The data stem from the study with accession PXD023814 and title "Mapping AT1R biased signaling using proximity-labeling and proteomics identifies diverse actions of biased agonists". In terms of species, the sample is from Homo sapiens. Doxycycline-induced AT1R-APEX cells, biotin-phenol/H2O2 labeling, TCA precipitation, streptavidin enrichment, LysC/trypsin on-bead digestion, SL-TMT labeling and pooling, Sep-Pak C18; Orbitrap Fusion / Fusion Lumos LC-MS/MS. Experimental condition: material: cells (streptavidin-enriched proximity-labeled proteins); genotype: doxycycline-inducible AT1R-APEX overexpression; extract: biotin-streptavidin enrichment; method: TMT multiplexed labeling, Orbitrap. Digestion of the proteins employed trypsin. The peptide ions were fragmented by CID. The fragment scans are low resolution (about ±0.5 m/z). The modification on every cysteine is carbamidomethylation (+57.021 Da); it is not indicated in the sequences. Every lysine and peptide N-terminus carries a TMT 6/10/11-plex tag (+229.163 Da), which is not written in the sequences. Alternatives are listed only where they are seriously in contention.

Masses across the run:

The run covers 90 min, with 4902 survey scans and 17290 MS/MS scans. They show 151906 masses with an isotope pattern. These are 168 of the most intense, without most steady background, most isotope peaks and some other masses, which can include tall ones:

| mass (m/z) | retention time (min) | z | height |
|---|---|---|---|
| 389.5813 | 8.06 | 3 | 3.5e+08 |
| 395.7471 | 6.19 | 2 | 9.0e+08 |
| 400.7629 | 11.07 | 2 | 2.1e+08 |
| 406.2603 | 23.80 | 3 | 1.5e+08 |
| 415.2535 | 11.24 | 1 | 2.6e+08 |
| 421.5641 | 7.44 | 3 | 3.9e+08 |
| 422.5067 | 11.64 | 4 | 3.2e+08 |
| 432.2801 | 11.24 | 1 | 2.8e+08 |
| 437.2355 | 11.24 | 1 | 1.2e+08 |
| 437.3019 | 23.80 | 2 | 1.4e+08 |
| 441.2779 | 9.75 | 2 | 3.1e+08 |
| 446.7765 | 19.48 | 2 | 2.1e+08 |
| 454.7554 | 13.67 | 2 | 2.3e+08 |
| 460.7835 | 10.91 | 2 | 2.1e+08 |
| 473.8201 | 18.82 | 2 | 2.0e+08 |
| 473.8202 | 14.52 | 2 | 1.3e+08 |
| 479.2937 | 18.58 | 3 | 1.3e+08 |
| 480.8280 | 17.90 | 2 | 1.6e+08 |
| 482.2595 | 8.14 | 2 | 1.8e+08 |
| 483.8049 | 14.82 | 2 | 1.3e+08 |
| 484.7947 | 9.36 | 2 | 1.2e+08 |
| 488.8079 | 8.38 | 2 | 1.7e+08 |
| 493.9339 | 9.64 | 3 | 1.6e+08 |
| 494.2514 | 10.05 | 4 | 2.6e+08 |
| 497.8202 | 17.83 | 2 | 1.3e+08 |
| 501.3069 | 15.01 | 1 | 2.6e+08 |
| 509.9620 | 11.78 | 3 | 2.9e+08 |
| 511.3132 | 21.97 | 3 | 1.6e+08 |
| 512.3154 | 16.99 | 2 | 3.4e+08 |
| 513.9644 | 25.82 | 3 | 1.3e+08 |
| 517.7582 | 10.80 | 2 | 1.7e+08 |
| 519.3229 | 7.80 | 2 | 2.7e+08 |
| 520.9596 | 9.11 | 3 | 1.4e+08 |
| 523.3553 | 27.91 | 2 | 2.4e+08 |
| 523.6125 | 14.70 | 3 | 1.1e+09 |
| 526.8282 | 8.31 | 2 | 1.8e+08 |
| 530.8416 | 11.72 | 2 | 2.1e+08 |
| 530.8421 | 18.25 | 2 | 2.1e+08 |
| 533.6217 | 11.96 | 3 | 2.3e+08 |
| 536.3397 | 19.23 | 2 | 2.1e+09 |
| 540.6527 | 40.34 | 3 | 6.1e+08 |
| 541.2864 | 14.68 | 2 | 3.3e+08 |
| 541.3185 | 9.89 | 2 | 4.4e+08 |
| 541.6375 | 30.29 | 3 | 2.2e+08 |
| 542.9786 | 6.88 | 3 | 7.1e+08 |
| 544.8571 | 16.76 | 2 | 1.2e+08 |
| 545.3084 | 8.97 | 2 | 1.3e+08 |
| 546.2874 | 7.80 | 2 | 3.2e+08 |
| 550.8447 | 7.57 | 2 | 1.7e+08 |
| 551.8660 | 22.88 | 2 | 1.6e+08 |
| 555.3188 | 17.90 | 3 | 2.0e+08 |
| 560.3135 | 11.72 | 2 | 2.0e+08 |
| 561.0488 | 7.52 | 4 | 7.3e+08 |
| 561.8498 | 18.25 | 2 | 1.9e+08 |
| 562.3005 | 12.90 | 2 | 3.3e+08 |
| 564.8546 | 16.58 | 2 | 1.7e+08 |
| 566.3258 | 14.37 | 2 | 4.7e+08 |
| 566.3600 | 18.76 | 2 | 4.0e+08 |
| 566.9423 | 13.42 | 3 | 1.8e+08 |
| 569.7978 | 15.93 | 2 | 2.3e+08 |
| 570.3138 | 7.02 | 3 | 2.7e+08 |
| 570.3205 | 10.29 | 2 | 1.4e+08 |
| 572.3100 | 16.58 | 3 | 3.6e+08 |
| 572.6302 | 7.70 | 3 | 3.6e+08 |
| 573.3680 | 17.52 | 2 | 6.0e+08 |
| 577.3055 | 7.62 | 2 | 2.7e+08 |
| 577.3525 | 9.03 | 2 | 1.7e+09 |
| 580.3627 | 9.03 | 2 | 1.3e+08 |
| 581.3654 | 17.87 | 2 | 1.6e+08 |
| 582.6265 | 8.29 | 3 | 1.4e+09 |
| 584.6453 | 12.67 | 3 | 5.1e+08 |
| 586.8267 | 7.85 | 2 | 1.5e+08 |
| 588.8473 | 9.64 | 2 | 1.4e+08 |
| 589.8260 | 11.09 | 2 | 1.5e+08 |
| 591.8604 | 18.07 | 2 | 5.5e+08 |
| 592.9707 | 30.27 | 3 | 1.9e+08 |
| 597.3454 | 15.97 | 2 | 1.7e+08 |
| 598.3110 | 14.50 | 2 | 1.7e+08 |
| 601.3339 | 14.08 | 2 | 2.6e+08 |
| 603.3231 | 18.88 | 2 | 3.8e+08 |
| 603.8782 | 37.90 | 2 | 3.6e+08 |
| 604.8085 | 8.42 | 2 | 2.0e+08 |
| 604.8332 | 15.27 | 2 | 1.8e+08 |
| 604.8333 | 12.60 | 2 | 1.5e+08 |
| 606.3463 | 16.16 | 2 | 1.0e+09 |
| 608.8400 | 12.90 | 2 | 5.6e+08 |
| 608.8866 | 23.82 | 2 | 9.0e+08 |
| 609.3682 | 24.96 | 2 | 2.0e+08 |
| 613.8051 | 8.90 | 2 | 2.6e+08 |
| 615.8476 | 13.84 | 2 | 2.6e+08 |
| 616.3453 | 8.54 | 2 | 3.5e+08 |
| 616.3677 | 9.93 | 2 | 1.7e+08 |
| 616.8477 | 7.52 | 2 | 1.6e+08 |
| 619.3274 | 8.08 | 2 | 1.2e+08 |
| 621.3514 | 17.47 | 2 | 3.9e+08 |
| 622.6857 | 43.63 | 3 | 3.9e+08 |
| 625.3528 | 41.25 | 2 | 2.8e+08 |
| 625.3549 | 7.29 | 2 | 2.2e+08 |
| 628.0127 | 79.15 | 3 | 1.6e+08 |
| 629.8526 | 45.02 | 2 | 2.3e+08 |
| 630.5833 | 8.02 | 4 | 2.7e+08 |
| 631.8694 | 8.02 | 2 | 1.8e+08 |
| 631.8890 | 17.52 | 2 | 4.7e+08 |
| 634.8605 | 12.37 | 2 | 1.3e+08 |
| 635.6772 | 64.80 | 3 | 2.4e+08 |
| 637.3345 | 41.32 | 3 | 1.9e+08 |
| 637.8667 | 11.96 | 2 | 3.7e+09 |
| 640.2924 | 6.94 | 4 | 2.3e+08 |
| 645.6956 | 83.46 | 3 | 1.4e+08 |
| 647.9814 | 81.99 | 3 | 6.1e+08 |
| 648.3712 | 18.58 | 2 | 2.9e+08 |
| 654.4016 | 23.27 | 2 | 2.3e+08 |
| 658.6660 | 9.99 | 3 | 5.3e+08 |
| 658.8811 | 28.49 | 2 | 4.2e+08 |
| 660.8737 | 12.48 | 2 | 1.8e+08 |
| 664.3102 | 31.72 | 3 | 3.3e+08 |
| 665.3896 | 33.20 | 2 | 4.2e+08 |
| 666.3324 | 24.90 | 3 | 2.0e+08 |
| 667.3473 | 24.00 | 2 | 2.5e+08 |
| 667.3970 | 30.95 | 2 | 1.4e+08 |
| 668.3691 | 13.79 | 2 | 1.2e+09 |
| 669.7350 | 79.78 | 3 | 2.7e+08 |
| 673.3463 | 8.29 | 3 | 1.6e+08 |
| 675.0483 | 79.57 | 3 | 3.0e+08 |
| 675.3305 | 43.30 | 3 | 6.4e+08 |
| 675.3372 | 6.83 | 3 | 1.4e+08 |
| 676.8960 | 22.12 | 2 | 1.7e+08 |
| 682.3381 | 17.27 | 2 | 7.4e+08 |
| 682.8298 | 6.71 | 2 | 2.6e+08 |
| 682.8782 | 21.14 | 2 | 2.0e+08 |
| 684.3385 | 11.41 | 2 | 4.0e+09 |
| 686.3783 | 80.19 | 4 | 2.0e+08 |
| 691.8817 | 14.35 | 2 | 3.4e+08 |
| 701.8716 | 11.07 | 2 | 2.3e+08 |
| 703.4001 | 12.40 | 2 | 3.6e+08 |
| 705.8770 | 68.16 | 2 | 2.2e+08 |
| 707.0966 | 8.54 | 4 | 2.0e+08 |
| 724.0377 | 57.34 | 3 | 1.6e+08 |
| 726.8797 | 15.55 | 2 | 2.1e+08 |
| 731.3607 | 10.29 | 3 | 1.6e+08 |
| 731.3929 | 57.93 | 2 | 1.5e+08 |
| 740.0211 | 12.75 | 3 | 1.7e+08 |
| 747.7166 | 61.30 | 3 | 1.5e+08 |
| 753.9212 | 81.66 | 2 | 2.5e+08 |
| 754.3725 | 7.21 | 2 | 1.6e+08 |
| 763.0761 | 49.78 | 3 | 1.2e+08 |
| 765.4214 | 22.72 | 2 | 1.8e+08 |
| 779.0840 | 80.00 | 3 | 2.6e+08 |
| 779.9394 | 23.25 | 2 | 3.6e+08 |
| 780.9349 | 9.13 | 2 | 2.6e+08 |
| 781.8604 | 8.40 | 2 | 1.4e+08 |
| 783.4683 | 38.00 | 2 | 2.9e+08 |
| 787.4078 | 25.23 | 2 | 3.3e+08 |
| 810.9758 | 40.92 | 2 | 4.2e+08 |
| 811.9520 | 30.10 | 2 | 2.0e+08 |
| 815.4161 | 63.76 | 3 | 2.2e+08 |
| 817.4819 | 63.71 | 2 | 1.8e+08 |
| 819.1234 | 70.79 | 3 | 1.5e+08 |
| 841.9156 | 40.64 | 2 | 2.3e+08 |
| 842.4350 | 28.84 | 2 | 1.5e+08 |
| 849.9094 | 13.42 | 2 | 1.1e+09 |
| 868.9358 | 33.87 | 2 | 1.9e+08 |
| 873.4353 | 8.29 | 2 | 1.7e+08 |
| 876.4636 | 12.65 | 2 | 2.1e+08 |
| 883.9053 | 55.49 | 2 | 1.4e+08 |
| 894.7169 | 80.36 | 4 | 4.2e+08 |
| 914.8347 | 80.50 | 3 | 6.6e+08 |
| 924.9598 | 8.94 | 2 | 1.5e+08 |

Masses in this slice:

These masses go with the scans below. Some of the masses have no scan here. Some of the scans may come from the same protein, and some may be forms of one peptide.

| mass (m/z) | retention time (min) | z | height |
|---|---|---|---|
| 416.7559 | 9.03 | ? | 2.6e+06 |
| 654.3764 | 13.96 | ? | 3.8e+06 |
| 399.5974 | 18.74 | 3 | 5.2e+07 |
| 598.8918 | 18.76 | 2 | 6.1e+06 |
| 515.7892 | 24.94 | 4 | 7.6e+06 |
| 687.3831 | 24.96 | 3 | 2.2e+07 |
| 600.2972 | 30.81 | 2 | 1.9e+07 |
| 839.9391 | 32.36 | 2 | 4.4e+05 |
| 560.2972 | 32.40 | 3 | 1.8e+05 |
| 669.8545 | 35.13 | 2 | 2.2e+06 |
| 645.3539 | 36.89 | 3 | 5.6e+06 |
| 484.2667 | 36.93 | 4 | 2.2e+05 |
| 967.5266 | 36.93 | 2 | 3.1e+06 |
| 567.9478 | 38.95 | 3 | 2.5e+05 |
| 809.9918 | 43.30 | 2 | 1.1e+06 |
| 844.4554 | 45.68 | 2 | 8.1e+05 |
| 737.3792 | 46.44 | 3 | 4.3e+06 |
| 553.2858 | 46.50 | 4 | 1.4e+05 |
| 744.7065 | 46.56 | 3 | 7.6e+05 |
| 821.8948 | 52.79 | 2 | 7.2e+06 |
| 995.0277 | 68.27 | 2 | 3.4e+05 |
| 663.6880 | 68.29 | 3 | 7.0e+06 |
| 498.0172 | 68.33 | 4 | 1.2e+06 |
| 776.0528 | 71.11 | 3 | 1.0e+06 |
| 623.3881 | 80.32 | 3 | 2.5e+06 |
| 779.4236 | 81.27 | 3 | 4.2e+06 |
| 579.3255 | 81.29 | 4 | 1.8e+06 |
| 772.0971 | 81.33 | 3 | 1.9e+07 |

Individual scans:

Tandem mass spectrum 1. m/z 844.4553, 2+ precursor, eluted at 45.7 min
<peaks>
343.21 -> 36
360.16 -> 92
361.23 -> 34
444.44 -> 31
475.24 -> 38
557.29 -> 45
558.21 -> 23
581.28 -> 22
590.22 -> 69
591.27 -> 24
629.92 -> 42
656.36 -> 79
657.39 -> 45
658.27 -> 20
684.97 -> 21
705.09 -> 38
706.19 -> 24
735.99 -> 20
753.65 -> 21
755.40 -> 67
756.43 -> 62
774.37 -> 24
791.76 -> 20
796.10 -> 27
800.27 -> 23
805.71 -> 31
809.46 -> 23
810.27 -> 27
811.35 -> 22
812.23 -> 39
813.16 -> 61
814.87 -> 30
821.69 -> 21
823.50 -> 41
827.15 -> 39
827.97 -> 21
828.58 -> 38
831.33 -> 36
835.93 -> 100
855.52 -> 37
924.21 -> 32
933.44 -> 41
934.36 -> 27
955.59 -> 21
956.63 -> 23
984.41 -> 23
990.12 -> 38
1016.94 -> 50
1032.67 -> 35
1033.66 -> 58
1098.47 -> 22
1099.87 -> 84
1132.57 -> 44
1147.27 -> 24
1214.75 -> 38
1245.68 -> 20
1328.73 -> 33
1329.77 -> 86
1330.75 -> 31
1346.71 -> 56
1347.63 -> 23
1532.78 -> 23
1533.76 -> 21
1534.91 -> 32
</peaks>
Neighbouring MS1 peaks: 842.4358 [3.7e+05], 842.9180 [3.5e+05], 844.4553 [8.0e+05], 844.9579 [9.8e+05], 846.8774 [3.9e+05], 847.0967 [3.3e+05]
Fragment ions: 343.21 is b1, 360.16 is y3, 444.44 is b2, 475.24 is y4, 557.29 is b3, 590.22 is y5, 591.27 is y5 13C, 656.36 is b4, 705.09 is y6, 755.40 is b5, 933.44 is y8, 934.36 is y8 13C, 955.59 is a7, 1032.67 is y9, 1098.47 is b8, 1328.73 is b10
Possible sequences:
  LTLVVVEDDDQGR - 99%
Protein: Band 4.1-like protein 4B (EPB41L4B, Q9H329)

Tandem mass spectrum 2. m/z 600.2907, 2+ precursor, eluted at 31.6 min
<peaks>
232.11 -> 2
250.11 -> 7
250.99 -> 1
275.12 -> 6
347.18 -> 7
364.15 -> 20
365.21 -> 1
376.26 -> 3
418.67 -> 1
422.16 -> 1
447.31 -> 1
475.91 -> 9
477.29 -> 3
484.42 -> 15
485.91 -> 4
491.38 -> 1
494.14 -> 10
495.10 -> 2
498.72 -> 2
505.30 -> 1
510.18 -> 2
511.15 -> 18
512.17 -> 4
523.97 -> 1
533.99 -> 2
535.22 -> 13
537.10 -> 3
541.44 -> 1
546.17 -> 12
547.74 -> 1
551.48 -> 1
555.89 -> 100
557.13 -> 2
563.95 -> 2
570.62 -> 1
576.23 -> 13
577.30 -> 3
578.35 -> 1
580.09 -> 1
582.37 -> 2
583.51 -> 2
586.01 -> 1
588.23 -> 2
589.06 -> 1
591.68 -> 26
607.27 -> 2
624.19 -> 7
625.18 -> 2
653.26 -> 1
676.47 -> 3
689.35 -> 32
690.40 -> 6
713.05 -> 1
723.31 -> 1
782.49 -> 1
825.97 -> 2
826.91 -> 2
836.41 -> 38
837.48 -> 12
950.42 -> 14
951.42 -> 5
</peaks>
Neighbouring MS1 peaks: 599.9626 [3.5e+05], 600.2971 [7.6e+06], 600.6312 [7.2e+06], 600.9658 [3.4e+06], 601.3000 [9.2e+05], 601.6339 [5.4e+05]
Fragment ions: 250.11 is y2, 347.18 is y3-NH3, 364.15 is y3, 365.21 is y3 13C, 477.29 is b2, 494.14 is y4-NH3, 495.10 is y4-NH3 13C, 511.15 is y4, 512.17 is y4 13C, 576.23 is b3, 577.30 is b3 13C, 607.27 is y5-NH3, 624.19 is y5, 625.18 is y5 13C, 689.35 is b4, 690.40 is b4 13C, 836.41 is b5, 837.48 is b5 13C, 950.42 is b6, 951.42 is b6 13C
Possible sequences:
  SCVLFNCA - 99%
Protein: Programmed cell death 6-interacting protein (PDCD6IP, Q8WUM4)

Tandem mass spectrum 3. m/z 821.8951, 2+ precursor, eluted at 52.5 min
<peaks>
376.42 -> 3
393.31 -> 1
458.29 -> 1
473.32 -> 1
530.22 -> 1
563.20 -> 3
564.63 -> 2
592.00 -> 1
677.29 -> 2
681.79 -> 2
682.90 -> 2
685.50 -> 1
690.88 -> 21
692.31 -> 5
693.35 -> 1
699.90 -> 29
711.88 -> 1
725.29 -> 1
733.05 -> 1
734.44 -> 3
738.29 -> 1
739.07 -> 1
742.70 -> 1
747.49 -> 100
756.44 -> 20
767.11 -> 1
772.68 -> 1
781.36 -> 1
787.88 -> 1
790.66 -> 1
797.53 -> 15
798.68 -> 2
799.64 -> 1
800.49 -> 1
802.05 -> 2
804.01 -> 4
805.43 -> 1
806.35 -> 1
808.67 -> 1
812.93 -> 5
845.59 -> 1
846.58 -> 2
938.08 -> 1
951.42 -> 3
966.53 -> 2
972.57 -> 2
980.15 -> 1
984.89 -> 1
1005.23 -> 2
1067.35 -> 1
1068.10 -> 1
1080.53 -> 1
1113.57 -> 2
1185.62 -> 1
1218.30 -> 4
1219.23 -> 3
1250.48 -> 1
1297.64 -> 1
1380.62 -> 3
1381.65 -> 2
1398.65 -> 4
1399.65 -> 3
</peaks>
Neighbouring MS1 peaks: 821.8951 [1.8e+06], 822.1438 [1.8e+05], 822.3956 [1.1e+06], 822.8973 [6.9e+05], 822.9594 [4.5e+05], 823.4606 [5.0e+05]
Fragment ions: 563.20 is b3, 677.29 is y6, 692.31 is b4, 693.35 is b4 13C, 812.93 is parent-H2O^2, 951.42 is y9, 966.53 is b7, 1380.62 is b11-H2O, 1381.65 is b11-H2O 13C, 1398.65 is b11, 1399.65 is b11 13C
Possible sequences:
  YGLEGGCTDDTLL - 90%
Protein: Adiponectin receptor protein 1 (ADIPOR1, Q96A54)

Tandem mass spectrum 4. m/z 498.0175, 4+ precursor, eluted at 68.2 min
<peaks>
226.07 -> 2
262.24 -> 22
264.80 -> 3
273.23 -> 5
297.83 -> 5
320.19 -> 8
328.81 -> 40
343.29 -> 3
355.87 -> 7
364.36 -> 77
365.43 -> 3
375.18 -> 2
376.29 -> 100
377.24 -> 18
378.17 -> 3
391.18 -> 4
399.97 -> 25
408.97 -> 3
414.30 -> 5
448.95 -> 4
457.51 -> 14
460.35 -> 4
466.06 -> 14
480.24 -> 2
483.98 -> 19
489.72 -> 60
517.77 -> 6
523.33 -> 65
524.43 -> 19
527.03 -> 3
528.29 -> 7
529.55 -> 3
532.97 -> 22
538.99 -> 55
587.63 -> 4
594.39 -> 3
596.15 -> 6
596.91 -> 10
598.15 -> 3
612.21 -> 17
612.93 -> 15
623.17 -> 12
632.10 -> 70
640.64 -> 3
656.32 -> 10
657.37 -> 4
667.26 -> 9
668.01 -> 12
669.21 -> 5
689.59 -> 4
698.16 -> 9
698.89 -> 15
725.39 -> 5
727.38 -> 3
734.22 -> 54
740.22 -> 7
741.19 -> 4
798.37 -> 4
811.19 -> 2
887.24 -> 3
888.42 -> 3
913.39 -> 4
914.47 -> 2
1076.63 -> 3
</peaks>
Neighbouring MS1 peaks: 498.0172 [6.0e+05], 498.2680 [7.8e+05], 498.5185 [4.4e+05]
Fragment ions: 262.24 is y2^2, 328.81 is b4^2, 343.29 is b1, 364.36 is b5^2, 376.29 is y1, 377.24 is y1 13C, 399.97 is b6^2, 414.30 is b2, 457.51 is b7^2 or y6^2, 523.33 is y2, 524.43 is y2 13C, 528.29 is b3, 538.99 is y7^2 or b8^2, 594.39 is y3, 612.21 is b9^2, 632.10 is y9^2, 656.32 is b4, 657.37 is b4 13C, 667.26 is y10^2, 698.16 is b11^2, 727.38 is b5, 734.22 is b12^2
Possible sequences:
  LANQAADYFGDAFK - 99%
Protein: Programmed cell death 6-interacting protein (PDCD6IP, Q8WUM4)

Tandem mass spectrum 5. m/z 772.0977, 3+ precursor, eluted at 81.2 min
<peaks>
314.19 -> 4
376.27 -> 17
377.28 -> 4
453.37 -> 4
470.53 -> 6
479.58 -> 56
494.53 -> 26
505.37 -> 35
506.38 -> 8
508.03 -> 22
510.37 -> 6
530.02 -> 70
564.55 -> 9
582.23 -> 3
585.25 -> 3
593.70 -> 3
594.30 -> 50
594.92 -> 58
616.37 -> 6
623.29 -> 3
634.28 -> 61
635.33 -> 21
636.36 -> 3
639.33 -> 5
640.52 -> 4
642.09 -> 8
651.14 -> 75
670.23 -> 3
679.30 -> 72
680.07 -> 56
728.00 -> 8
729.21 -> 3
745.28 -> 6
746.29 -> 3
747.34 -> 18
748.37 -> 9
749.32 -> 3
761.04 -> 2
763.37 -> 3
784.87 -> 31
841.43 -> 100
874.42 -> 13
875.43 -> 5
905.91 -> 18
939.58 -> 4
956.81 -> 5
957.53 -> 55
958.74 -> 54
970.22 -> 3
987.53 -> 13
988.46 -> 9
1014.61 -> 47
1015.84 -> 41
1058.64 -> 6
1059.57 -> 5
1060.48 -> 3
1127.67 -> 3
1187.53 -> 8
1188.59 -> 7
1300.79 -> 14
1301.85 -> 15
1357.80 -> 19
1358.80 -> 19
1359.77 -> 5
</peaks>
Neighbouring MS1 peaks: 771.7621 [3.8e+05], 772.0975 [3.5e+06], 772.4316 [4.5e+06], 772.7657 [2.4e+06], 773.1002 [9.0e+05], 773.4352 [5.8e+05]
Fragment ions: 376.27 is y1, 377.28 is y1 13C, 479.58 is y6^2, 494.53 is b7^2, 505.37 is y2, 506.38 is y2 13C, 508.03 is y7^2, 530.02 is b8^2, 564.55 is y8^2, 585.25 is b9-H2O^2, 594.30 is b9^2, 616.37 is y3-H2O, 634.28 is y3, 635.33 is y3 13C, 642.09 is b10-H2O^2, 651.14 is b10^2, 679.30 is b11^2, 728.00 is b12^2, 745.28 is b5, 746.29 is b5 13C, 747.34 is y4, 748.37 is y4 13C, 784.87 is b13^2, 841.43 is b14^2, 874.42 is b6, 875.43 is b6 13C, 905.91 is b15^2, 939.58 is y6-H2O, 957.53 is y6, 987.53 is b7, 988.46 is b7 13C, 1014.61 is y7, 1058.64 is b8, 1059.57 is b8 13C, 1127.67 is y8, 1187.53 is b9, 1188.59 is b9 13C, 1300.79 is b10, 1357.80 is b11, 1358.80 is b11 13C
Possible sequences:
  EADTVELAELGPLLEEK - 99%
Protein: Adiponectin receptor protein 1 (ADIPOR1, Q96A54)

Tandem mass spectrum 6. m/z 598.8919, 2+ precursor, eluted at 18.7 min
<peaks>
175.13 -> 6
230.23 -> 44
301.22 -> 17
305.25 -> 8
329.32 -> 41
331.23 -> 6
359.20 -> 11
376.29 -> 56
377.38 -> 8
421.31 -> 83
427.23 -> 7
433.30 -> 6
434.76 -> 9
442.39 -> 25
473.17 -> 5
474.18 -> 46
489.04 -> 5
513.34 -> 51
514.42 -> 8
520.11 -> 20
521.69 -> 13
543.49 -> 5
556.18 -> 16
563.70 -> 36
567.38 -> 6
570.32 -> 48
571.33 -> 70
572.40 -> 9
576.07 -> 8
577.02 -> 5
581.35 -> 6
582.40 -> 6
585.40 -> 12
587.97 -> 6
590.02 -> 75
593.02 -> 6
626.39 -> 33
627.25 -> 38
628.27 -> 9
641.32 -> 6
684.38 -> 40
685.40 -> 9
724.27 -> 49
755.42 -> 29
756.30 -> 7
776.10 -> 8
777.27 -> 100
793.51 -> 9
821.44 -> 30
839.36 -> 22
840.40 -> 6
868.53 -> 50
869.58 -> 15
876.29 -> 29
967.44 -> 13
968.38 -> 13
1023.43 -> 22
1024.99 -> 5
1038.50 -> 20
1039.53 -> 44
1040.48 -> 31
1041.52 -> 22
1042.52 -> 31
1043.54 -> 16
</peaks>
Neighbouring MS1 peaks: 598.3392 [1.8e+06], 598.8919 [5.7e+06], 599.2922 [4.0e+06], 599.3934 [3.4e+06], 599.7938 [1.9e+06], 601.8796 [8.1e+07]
Fragment ions: 301.22 is a1, 329.32 is b1, 359.20 is y1-NH3, 376.29 is y1, 377.38 is y1 13C, 434.76 is y6^2, 442.39 is b2, 473.17 is y2, 513.34 is b3, 514.42 is b3 13C, 570.32 is y3, 590.02 is parent-H2O^2, 627.25 is b4, 628.27 is b4 13C, 684.38 is y4, 685.40 is y4 13C, 724.27 is b5, 755.42 is y5, 756.30 is y5 13C, 793.51 is a6, 821.44 is b6, 868.53 is y6, 869.58 is y6 13C
Possible sequences:
  VIANPPK - 99%
Protein: Adiponectin receptor protein 1 (ADIPOR1, Q96A54)

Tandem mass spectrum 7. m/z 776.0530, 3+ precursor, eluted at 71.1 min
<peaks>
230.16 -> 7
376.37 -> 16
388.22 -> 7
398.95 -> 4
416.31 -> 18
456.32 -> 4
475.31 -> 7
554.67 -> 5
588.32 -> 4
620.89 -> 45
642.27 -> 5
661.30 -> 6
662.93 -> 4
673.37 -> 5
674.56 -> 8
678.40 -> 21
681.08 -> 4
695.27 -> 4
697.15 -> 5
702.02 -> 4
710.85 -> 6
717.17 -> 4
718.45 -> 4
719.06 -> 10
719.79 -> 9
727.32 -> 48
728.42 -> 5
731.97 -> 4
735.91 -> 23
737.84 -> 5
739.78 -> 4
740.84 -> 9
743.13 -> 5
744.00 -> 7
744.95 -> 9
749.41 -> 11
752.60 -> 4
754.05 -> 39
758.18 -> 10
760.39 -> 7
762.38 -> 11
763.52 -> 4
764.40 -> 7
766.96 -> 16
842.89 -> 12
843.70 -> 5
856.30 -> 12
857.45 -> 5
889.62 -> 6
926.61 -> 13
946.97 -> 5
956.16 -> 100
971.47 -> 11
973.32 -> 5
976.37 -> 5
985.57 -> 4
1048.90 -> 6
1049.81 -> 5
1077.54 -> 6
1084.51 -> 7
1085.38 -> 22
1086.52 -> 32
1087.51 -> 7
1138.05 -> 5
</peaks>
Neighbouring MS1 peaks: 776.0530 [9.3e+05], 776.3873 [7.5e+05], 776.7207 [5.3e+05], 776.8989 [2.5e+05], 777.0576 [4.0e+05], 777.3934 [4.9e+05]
Fragment ions: none
Possible sequences: none found

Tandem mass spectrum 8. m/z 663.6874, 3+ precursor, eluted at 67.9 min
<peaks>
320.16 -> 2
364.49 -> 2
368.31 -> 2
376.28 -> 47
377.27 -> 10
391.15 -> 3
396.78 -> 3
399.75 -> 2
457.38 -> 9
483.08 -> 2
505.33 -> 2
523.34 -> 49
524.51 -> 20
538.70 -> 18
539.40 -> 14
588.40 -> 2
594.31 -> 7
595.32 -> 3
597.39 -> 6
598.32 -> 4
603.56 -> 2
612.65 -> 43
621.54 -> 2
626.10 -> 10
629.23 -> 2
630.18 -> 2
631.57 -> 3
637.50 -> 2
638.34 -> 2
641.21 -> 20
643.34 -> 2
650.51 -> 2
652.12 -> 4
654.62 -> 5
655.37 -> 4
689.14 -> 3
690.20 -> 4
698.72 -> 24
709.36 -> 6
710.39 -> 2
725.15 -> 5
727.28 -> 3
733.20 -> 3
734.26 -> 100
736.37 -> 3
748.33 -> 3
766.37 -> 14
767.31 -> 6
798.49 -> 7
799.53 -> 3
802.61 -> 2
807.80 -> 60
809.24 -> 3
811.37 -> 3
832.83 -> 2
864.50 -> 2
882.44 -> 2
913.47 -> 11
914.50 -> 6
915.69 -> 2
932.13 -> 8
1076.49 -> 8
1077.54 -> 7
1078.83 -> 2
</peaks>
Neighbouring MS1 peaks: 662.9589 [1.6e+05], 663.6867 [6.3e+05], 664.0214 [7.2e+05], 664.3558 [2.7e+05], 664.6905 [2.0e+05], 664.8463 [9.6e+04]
Same neutral mass as scan 4, at another charge and at about the same time. Recurring here: that scan's b9^2, b12^2, y1, y2 and y3.
Fragment ions: 376.28 is y1, 377.27 is y1 13C, 457.38 is b7^2 or y6^2, 505.33 is y2-H2O, 523.34 is y2, 524.51 is y2 13C, 538.70 is y7^2 or b8^2, 594.31 is y3, 595.32 is y3 13C, 612.65 is b9^2, 638.34 is b4-H2O, 641.21 is b10^2, 698.72 is b11^2, 734.26 is b12^2, 766.37 is y5, 767.31 is y5 13C, 807.80 is b13^2, 913.47 is y6 or b7
Possible sequences:
  LANQAADYFGDAFK - 99%
Protein: Programmed cell death 6-interacting protein (PDCD6IP, Q8WUM4)

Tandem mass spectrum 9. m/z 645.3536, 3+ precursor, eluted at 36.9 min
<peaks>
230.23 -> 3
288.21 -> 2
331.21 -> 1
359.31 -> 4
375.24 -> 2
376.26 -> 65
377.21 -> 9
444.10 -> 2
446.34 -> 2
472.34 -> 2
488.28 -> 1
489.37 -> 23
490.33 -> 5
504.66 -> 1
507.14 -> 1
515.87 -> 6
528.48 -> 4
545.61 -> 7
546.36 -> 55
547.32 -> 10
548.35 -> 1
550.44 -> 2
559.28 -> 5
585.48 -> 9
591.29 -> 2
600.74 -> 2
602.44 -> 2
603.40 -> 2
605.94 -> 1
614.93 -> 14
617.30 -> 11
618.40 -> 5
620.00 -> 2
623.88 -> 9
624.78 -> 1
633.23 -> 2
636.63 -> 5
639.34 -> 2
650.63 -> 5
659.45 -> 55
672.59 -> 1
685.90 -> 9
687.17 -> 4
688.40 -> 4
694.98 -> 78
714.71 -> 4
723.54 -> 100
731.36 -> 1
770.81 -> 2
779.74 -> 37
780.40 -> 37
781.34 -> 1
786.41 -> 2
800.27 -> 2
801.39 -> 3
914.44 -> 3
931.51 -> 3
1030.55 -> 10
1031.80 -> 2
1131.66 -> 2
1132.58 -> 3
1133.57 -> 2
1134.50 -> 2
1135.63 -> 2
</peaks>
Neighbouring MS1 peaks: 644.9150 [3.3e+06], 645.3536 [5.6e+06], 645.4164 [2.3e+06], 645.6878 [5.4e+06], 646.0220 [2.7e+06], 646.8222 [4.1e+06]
Fragment ions: 376.26 is y1, 377.21 is y1 13C, 489.37 is y2, 490.33 is y2 13C, 515.87 is b7^2, 546.36 is y3, 547.32 is y3 13C, 559.28 is b8^2, 585.48 is b3, 614.93 is b9-H2O^2, 617.30 is y4, 618.40 is y4 13C, 623.88 is b9^2, 639.34 is parent-H2O^3, 659.45 is b10^2, 685.90 is b11-H2O^2, 688.40 is y5, 694.98 is b11^2, 723.54 is b12^2, 779.74 is b13^2, 1030.55 is b7
Possible sequences:
  ELLSNDESEAAGLK - 99%
Protein: PH and SEC7 domain-containing protein 3 (PSD3, Q9NYI0)

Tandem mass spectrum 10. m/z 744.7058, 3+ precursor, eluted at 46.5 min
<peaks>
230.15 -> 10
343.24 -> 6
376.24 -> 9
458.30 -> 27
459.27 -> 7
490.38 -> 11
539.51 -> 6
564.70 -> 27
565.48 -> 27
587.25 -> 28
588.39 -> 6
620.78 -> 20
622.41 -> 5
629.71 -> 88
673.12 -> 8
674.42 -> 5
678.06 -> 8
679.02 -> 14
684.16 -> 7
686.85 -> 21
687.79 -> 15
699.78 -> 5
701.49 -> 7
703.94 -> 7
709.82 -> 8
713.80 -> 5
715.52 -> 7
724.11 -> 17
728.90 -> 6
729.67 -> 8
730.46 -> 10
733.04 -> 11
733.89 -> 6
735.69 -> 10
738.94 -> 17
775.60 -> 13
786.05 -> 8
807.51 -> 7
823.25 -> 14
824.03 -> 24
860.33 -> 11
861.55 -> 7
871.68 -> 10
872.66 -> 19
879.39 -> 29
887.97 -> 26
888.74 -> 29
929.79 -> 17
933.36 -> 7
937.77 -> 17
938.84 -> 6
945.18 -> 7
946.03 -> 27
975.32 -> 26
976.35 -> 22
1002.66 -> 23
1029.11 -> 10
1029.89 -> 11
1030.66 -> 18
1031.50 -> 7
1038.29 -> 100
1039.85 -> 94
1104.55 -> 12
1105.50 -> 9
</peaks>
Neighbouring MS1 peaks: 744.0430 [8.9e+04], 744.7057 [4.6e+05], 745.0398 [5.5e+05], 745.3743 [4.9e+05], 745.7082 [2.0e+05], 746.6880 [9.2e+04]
Fragment ions: 343.24 is b1, 376.24 is y1, 458.30 is b2, 459.27 is b2 13C, 490.38 is y2, 564.70 is y7^2, 587.25 is b3, 588.39 is b3 13C, 629.71 is y8^2, 674.42 is b4, 686.85 is y9^2, 738.94 is parent-H2O^3, 823.25 is y12^2, 860.33 is b6, 887.97 is y13^2, 975.32 is b7, 1104.55 is b8, 1105.50 is b8 13C
Possible sequences:
  LDESGEDEVFLQENK and a sodium ion in place of a proton (+21.982 Da), position not fixed by the fragments - 90%
Protein: PH and SEC7 domain-containing protein 3 (PSD3, Q9NYI0)

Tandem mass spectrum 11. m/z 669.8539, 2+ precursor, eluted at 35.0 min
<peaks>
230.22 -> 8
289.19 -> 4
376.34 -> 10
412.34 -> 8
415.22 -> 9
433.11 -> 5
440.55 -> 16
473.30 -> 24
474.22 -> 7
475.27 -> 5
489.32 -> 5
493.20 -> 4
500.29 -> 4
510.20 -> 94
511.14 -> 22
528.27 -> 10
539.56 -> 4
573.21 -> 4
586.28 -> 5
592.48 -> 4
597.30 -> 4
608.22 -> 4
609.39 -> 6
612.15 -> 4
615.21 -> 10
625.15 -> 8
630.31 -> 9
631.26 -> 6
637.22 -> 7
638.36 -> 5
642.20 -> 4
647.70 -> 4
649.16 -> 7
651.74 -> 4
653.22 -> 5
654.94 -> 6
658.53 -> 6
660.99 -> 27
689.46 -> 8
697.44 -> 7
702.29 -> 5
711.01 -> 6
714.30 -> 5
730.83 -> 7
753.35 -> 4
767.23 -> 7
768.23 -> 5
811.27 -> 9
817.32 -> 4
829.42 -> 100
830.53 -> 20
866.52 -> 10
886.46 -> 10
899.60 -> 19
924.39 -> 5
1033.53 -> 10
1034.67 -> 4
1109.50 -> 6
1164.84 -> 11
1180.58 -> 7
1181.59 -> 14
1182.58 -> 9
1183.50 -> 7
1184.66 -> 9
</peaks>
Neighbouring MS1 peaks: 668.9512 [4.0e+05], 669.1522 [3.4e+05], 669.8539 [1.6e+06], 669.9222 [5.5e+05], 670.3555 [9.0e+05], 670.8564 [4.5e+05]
Fragment ions: 289.19 is y2-NH3, 415.22 is b2, 493.20 is y4-NH3, 500.29 is a3, 510.20 is y4, 511.14 is y4 13C, 528.27 is b3, 597.30 is b4-H2O, 608.22 is y5-NH3, 615.21 is b4, 625.15 is y5, 660.99 is parent-H2O^2, 697.44 is b5-NH3, 714.30 is b5, 811.27 is y7, 829.42 is b6, 830.53 is b6 13C, 886.46 is b7, 924.39 is y8, 1033.53 is b8, 1034.67 is b8 13C
Possible sequences:
  GQISVDGFMR - 99%
Protein: 1-phosphatidylinositol 4,5-bisphosphate phosphodiesterase beta-1 (PLCB1, Q9NQ66)

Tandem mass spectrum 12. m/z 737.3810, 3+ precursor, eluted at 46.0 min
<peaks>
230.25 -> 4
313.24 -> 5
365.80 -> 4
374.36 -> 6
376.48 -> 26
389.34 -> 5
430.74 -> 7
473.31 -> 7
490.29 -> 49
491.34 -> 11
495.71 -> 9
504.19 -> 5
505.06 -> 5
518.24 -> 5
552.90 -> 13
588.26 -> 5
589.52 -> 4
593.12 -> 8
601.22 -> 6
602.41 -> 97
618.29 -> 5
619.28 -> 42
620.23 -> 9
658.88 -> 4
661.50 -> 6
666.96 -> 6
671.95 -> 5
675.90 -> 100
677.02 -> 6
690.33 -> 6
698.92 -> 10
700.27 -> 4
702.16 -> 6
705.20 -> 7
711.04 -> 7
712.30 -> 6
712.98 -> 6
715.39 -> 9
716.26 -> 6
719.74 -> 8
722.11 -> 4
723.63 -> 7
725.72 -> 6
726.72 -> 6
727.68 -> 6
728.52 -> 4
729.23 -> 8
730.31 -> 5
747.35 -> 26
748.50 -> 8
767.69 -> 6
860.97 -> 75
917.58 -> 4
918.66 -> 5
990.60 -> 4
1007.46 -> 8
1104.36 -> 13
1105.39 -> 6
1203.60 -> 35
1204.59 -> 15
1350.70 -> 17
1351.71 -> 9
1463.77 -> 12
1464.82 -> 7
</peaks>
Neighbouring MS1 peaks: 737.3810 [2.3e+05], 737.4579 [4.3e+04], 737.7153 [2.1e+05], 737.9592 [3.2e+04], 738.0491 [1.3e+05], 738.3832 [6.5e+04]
Relative to scan 10, the neutral mass is about 21.97 Da lighter. Recurring here: scan 10's b8, y1 and y2. Moved by the same mass, divided by the ion's charge: scan 10's y8^2 to 618.29.
Fragment ions: 374.36 is y4^2, 376.48 is y1, 473.31 is y2-NH3, 490.29 is y2, 491.34 is y2 13C, 552.90 is b8^2, 602.41 is b9^2, 618.29 is y8^2, 619.28 is y3, 620.23 is y3 13C, 675.90 is y9^2 or b10^2, 747.35 is y4, 748.50 is y4 13C, 860.97 is b13^2, 990.60 is y6-NH3, 1007.46 is y6, 1104.36 is b8, 1105.39 is b8 13C, 1203.60 is b9, 1204.59 is b9 13C, 1350.70 is y9 or b10, 1463.77 is b11, 1464.82 is b11 13C
Possible sequences:
  LDESGEDEVFLQENK - 99%
Protein: PH and SEC7 domain-containing protein 3 (PSD3, Q9NYI0)

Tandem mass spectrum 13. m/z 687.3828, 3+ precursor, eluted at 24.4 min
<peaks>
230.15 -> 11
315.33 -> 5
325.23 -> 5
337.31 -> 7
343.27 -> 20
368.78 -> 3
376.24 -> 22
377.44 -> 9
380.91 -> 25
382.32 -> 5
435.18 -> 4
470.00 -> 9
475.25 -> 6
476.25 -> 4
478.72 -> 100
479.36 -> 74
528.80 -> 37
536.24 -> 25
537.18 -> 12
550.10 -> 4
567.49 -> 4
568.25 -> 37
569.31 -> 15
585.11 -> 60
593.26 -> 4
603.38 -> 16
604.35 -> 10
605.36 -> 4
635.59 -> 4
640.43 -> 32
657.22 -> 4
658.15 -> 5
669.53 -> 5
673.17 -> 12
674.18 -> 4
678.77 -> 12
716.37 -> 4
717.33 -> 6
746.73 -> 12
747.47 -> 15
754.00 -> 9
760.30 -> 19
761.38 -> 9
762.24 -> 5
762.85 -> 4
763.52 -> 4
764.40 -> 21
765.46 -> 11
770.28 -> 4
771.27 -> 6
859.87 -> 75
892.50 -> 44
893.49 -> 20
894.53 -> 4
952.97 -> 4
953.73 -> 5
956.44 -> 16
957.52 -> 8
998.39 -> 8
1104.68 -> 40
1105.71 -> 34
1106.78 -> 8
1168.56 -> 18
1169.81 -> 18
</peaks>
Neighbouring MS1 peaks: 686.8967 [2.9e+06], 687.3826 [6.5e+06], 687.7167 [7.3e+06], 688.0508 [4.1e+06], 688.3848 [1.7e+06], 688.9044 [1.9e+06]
Fragment ions: 337.31 is y3^2, 343.27 is b1, 376.24 is y1, 380.91 is y4^2, 478.72 is y6^2, 536.24 is y2, 537.18 is y2 13C, 568.25 is b3, 569.31 is b3 13C, 585.11 is y8^2, 673.17 is y3, 674.18 is y3 13C, 746.73 is y11^2, 754.00 is b12-H2O^2, 760.30 is y4, 761.38 is y4 13C, 762.85 is b12^2, 764.40 is b5, 765.46 is b5 13C, 859.87 is y13^2, 892.50 is b6, 893.49 is b6 13C, 956.44 is y6, 957.52 is y6 13C, 1104.68 is b8, 1105.71 is b8 13C, 1168.56 is y8
Possible sequences:
  LPQPVQPDPVSHCK - 99%
Protein: Integrin beta-1 (ITGB1, P05556)

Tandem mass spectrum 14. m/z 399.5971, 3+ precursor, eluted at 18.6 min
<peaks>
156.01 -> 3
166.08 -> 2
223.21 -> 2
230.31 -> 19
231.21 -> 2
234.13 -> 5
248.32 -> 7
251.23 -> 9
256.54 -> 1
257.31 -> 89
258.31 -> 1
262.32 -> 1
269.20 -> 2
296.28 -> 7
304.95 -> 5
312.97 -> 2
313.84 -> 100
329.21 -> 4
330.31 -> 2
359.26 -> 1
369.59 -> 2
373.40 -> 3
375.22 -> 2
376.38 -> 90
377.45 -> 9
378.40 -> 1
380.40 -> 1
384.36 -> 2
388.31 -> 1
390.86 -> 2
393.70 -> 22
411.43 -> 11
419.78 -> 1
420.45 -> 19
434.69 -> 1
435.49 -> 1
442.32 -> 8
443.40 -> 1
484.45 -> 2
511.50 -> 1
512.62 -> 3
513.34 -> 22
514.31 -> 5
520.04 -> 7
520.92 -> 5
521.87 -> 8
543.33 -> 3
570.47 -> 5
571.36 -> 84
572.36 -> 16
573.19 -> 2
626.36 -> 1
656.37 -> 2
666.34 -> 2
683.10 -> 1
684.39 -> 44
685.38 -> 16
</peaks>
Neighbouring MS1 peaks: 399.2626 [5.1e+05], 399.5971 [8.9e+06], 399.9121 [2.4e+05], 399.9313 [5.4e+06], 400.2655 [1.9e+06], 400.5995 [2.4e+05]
The same neutral mass as scan 6, in a different charge state and at about the same time. The peaks in common include that scan's b1, b2, b3, y1, y3 and y4.
Fragment ions: 257.31 is b3^2, 329.21 is b1, 376.38 is y1, 377.45 is y1 13C, 393.70 is parent-H2O^3, 411.43 is b6^2, 442.32 is b2, 443.40 is b2 13C, 513.34 is b3, 514.31 is b3 13C, 570.47 is y3, 684.39 is y4, 685.38 is y4 13C
Possible sequences:
  VIANPPK - 98%
Protein: Adiponectin receptor protein 1 (ADIPOR1, Q96A54)

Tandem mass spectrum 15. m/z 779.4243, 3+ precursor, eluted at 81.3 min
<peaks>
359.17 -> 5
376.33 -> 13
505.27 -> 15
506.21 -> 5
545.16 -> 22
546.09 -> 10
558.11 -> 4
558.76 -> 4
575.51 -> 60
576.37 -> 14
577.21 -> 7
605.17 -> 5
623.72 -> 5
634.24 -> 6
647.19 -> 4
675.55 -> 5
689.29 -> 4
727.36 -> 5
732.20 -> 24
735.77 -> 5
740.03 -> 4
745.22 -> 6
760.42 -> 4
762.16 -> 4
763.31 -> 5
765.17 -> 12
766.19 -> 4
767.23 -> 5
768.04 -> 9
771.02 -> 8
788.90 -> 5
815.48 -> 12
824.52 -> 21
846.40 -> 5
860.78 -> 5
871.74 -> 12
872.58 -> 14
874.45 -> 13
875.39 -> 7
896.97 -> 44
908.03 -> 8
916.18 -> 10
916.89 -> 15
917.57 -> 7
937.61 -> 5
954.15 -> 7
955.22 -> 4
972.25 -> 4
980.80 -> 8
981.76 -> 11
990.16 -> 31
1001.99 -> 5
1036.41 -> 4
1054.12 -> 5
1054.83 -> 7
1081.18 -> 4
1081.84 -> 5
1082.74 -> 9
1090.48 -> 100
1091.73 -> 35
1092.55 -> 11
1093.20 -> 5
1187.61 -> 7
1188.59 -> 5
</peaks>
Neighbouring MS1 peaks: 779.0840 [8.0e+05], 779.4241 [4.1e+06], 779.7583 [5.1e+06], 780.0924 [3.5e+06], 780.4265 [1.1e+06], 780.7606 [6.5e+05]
Fragment ions: none
Possible sequences: unassigned

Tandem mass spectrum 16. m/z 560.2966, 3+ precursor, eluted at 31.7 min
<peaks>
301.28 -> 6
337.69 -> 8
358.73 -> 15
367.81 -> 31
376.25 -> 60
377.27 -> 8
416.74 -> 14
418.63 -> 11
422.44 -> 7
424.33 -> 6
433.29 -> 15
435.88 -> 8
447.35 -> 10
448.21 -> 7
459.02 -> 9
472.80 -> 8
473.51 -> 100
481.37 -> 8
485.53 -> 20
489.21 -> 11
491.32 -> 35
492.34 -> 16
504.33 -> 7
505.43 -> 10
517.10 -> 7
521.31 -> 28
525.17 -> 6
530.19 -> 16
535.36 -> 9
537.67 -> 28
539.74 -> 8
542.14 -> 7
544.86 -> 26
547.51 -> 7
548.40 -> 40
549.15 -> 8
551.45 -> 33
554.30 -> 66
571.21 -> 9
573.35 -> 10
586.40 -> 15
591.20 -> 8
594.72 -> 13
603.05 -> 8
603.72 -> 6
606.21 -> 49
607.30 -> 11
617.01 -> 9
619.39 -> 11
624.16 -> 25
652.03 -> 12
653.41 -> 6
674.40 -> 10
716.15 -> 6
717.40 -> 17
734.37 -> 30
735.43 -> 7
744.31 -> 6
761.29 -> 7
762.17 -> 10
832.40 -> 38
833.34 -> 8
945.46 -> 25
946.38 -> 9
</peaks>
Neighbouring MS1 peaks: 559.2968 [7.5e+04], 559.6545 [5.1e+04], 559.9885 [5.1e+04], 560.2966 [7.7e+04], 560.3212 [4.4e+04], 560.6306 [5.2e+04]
Fragment ions: 367.81 is y4^2, 376.25 is y1, 377.27 is y1 13C, 416.74 is b6^2, 424.33 is y5^2, 472.80 is y6-H2O^2, 473.51 is b7^2, 489.21 is b3, 491.32 is y2, 554.30 is parent-H2O^3, 594.72 is b9^2, 606.21 is y3, 607.30 is y3 13C, 717.40 is b5, 734.37 is y4, 735.43 is y4 13C, 832.40 is b6, 833.34 is b6 13C, 945.46 is b7, 946.38 is b7 13C
Possible sequences:
  GMADIDIQDDK - 99%
Protein: Rho GTPase-activating protein 21 (ARHGAP21, Q5T5U3)

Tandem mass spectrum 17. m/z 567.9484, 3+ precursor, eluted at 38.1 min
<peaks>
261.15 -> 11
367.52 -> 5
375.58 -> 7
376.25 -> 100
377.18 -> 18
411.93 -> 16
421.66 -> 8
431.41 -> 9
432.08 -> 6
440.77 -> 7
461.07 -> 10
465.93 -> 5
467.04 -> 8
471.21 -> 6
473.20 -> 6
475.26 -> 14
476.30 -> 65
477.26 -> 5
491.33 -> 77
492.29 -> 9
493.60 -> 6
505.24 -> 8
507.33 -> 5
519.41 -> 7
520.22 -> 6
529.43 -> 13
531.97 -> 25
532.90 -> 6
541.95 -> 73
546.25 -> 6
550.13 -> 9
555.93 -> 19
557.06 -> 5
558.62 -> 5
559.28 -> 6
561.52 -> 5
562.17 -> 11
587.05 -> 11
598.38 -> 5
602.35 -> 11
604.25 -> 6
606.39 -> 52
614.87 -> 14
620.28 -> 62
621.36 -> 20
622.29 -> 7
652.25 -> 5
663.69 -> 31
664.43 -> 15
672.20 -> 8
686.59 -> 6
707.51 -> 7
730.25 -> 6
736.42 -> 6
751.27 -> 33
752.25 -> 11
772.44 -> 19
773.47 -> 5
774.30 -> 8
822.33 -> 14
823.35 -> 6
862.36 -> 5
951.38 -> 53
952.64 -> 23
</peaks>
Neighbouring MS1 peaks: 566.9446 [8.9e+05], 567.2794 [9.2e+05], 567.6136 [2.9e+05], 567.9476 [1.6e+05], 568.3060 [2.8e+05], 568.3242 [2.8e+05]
Fragment ions: 376.25 is y1, 377.18 is y1 13C, 411.93 is b5^2, 440.77 is y5^2, 473.20 is y2-H2O, 476.30 is y6^2 or b6^2, 491.33 is y2, 492.29 is y2 13C, 505.24 is b2, 541.95 is b7^2, 562.17 is parent-H2O^3, 602.35 is y3-H2O, 606.39 is b8^2, 620.28 is y3, 621.36 is y3 13C, 652.25 is b3, 663.69 is b9^2, 751.27 is b4 or y4, 822.33 is b5, 823.35 is b5 13C, 862.36 is y5-H2O, 951.38 is y6 or b6
Possible sequences:
  DCFVAEMEDK - 90%
Protein: CNK3/IPCEF1 fusion protein (CNK3/IPCEF1, G9CGD6) (or a close relative)

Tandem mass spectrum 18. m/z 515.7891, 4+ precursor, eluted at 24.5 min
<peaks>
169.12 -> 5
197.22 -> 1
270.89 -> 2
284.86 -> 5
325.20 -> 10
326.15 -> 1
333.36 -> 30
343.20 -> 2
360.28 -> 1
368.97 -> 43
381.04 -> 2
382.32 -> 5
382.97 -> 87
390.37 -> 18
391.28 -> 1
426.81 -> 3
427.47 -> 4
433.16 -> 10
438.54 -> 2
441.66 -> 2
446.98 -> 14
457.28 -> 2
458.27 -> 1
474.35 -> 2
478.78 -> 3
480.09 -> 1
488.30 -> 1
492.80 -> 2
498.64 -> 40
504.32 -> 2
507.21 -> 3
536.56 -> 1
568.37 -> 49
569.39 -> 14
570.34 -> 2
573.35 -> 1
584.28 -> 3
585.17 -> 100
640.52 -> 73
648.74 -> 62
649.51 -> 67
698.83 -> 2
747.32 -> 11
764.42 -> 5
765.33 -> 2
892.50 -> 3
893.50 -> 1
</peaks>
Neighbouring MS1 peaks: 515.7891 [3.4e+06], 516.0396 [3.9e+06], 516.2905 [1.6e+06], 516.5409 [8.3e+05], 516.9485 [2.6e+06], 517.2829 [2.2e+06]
Same neutral mass as scan 13, in a different charge state and at about the same time. Recurring here: scan 13's b1, b3, b5, b6, y6^2 and y8^2.
Fragment ions: 333.36 is b4^2, 343.20 is b1, 382.97 is b5^2, 390.37 is y8^3, 433.16 is y9^3, 446.98 is b6^2, 478.78 is y6^2, 498.64 is y11^3, 568.37 is b3, 569.39 is b3 13C, 585.17 is y8^2, 648.74 is y9^2, 747.32 is y11^2 or b5-NH3, 764.42 is b5, 765.33 is b5 13C, 892.50 is b6, 893.50 is b6 13C
Possible sequences:
  LPQPVQPDPVSHCK - 99%
Protein: Integrin beta-1 (ITGB1, P05556)

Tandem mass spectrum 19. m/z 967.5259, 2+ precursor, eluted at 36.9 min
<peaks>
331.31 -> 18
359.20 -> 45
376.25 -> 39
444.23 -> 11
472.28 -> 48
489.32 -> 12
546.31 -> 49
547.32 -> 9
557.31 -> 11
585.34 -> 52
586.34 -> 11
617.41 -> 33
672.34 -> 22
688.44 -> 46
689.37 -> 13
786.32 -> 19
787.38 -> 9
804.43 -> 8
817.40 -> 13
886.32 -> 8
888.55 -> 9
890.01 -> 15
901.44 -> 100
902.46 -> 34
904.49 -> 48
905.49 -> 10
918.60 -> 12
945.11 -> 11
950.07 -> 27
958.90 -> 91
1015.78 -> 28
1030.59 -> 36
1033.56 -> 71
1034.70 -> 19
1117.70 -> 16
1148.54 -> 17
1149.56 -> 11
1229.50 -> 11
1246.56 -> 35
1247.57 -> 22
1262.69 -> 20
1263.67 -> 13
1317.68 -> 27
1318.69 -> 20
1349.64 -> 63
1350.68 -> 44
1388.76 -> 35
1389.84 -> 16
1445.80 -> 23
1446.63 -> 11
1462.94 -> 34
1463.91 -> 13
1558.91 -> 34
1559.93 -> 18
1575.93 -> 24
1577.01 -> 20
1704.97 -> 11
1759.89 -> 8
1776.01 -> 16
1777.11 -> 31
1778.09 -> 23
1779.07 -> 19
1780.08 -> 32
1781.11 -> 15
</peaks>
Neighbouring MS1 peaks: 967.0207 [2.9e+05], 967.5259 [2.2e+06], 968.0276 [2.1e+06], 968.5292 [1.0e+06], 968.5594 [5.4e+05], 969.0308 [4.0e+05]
Same neutral mass as scan 9, at another charge and at about the same time. The peaks in common include that scan's b3, b7, y1, y2, y3, y4 and y5.
Fragment ions: 331.31 is a1, 359.20 is b1, 376.25 is y1, 444.23 is a2, 472.28 is b2, 489.32 is y2, 546.31 is y3, 547.32 is y3 13C, 557.31 is a3, 585.34 is b3, 586.34 is b3 13C, 617.41 is y4, 672.34 is b4, 688.44 is y5, 689.37 is y5 13C, 786.32 is b5, 787.38 is b5 13C, 817.40 is y6, 886.32 is y7-H2O, 901.44 is b6, 902.46 is b6 13C, 904.49 is y7, 905.49 is y7 13C, 958.90 is parent-H2O^2, 1030.59 is b7, 1033.56 is y8, 1034.70 is y8 13C, 1148.54 is y9, 1149.56 is y9 13C, 1229.50 is b9-NH3, 1246.56 is b9, 1247.57 is b9 13C, 1262.69 is y10, 1263.67 is y10 13C, 1317.68 is b10, 1318.69 is b10 13C, 1349.64 is y11, 1350.68 is y11 13C, 1388.76 is b11, 1389.84 is b11 13C, 1445.80 is b12 or y12-NH3, 1462.94 is y12, 1463.91 is y12 13C, 1558.91 is b13, 1559.93 is b13 13C, 1575.93 is y13, 1577.01 is y13 13C
Possible sequences:
  ELLSNDESEAAGLK - 99%
Protein: PH and SEC7 domain-containing protein 3 (PSD3, Q9NYI0)

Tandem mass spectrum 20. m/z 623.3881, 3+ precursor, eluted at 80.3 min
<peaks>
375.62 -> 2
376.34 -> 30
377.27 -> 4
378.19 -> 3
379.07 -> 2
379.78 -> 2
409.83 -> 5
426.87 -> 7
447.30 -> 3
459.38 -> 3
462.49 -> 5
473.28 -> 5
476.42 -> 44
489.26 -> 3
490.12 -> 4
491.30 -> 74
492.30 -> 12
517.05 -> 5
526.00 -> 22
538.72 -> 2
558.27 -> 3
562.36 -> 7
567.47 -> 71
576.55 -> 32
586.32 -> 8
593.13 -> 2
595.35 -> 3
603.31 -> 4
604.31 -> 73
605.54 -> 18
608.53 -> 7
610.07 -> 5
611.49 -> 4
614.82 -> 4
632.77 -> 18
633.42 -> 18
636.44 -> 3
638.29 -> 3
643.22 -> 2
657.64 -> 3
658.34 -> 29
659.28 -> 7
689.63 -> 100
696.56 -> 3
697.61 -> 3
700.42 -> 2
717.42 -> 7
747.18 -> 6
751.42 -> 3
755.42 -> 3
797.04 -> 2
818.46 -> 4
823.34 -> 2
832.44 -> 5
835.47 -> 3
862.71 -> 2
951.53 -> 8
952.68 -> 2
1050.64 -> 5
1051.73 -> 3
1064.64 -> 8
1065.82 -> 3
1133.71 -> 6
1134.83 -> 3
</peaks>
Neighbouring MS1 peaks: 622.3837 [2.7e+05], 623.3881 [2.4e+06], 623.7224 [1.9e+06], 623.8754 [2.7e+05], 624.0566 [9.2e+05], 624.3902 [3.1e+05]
Fragment ions: 376.34 is y1, 377.27 is y1 13C, 459.38 is y6^2, 473.28 is y2-H2O, 476.42 is b7^2, 491.30 is y2, 492.30 is y2 13C, 526.00 is b8^2, 567.47 is b9-H2O^2, 576.55 is b9^2, 586.32 is y3-H2O, 604.31 is y3, 632.77 is b10^2, 658.34 is b4, 659.28 is b4 13C, 689.63 is b11^2, 700.42 is y4-NH3, 717.42 is y4, 755.42 is b5, 818.46 is y5, 951.53 is b7, 952.68 is b7 13C, 1050.64 is b8, 1051.73 is b8 13C
Possible sequences:
  VVTEPPVVTLLDK - 99%
Protein: Volume-regulated anion channel subunit LRRC8E (LRRC8E, Q6NSJ5)

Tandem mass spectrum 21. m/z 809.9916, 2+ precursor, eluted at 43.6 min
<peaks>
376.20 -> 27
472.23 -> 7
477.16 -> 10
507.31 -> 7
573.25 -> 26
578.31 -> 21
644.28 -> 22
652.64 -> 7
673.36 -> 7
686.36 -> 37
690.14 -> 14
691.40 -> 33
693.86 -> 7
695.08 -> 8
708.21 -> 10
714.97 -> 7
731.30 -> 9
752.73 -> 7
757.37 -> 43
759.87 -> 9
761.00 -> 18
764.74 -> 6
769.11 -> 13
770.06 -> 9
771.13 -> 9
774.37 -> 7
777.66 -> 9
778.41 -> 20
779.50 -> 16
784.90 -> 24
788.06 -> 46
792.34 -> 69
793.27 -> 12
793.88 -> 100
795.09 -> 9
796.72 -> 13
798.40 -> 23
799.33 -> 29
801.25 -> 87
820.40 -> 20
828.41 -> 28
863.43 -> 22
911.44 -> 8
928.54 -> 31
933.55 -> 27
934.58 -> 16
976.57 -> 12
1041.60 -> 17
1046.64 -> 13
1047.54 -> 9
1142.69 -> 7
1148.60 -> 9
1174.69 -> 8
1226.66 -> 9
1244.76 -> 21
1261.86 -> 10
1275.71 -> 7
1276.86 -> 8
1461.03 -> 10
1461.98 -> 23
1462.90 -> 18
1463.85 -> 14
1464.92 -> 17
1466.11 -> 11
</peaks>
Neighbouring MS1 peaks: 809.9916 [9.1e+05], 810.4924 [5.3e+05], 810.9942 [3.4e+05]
Fragment ions: 376.20 is y1, 477.16 is y2, 573.25 is b3, 578.31 is y3, 673.36 is y4-H2O, 686.36 is b4, 691.40 is y4, 799.33 is b5, 801.25 is parent-H2O^2, 820.40 is y5, 911.44 is b6-NH3, 928.54 is b6, 933.55 is y6, 934.58 is y6 13C, 1041.60 is b7, 1046.64 is y7, 1047.54 is y7 13C, 1142.69 is b8, 1174.69 is y8, 1226.66 is b9-NH3, 1275.71 is y9
Possible sequences:
  NTQLLELTTK - 99%
Protein: Phospholipid-transporting ATPase IH (ATP11A, P98196)

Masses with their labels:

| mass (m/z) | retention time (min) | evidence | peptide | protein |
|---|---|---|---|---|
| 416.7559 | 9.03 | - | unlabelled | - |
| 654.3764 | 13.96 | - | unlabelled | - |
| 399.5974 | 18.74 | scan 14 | VIANPPK | ADIPOR1 |
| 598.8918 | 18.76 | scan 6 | VIANPPK | ADIPOR1 |
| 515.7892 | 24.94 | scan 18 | LPQPVQPDPVSHCK | ITGB1 |
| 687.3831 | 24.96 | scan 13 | LPQPVQPDPVSHCK | ITGB1 |
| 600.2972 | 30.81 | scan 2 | SCVLFNCA | PDCD6IP |
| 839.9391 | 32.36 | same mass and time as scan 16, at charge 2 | GMADIDIQDDK | ARHGAP21 |
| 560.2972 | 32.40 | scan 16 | GMADIDIQDDK | ARHGAP21 |
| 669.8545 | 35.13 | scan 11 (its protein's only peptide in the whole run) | GQISVDGFMR | PLCB1 (rests on one peptide) |
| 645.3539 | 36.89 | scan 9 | ELLSNDESEAAGLK | PSD3 |
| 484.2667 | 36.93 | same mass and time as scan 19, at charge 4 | ELLSNDESEAAGLK | PSD3 |
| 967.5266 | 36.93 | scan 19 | ELLSNDESEAAGLK | PSD3 |
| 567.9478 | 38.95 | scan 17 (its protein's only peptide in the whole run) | DCFVAEMEDK | CNK3/IPCEF1 (or a close relative) (rests on one peptide) |
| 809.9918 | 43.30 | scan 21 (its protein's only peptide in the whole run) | NTQLLELTTK | ATP11A (rests on one peptide) |
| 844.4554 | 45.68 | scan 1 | LTLVVVEDDDQGR | EPB41L4B |
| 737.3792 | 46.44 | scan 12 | LDESGEDEVFLQENK | PSD3 |
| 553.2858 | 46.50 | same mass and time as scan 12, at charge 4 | LDESGEDEVFLQENK | PSD3 |
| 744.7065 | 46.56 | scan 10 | LDESGEDEVFLQENK with a sodium ion in place of a proton (+21.982 Da); the site is not settled | PSD3 |
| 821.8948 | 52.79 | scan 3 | YGLEGGCTDDTLL | ADIPOR1 |
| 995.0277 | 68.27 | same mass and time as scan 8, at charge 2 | LANQAADYFGDAFK | PDCD6IP |
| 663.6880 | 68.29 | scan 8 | LANQAADYFGDAFK | PDCD6IP |
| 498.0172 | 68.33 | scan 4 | LANQAADYFGDAFK | PDCD6IP |
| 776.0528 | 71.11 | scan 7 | unlabelled | - |
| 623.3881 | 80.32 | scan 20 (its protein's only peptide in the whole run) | VVTEPPVVTLLDK | LRRC8E (rests on one peptide) |
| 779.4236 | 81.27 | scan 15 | unlabelled | - |
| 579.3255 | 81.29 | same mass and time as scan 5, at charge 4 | EADTVELAELGPLLEEK | ADIPOR1 |
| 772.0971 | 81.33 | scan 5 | EADTVELAELGPLLEEK | ADIPOR1 |

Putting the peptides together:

- Scans 2, 4 and 8: 2 peptides of Programmed cell death 6-interacting protein (PDCD6IP, Q8WUM4). These scans cover residues 121-128 and 216-229 of its 868 residues.
- Scans 3, 5, 6 and 14: 3 peptides of Adiponectin receptor protein 1 (ADIPOR1, Q96A54). These scans cover residues 21-37, 41-47 and 363-375 of its 375 residues.
- Scans 9, 10, 12 and 19: 2 peptides of PH and SEC7 domain-containing protein 3 (PSD3, Q9NYI0). These scans cover residues 384-398 and 994-1007 of its 1048 residues.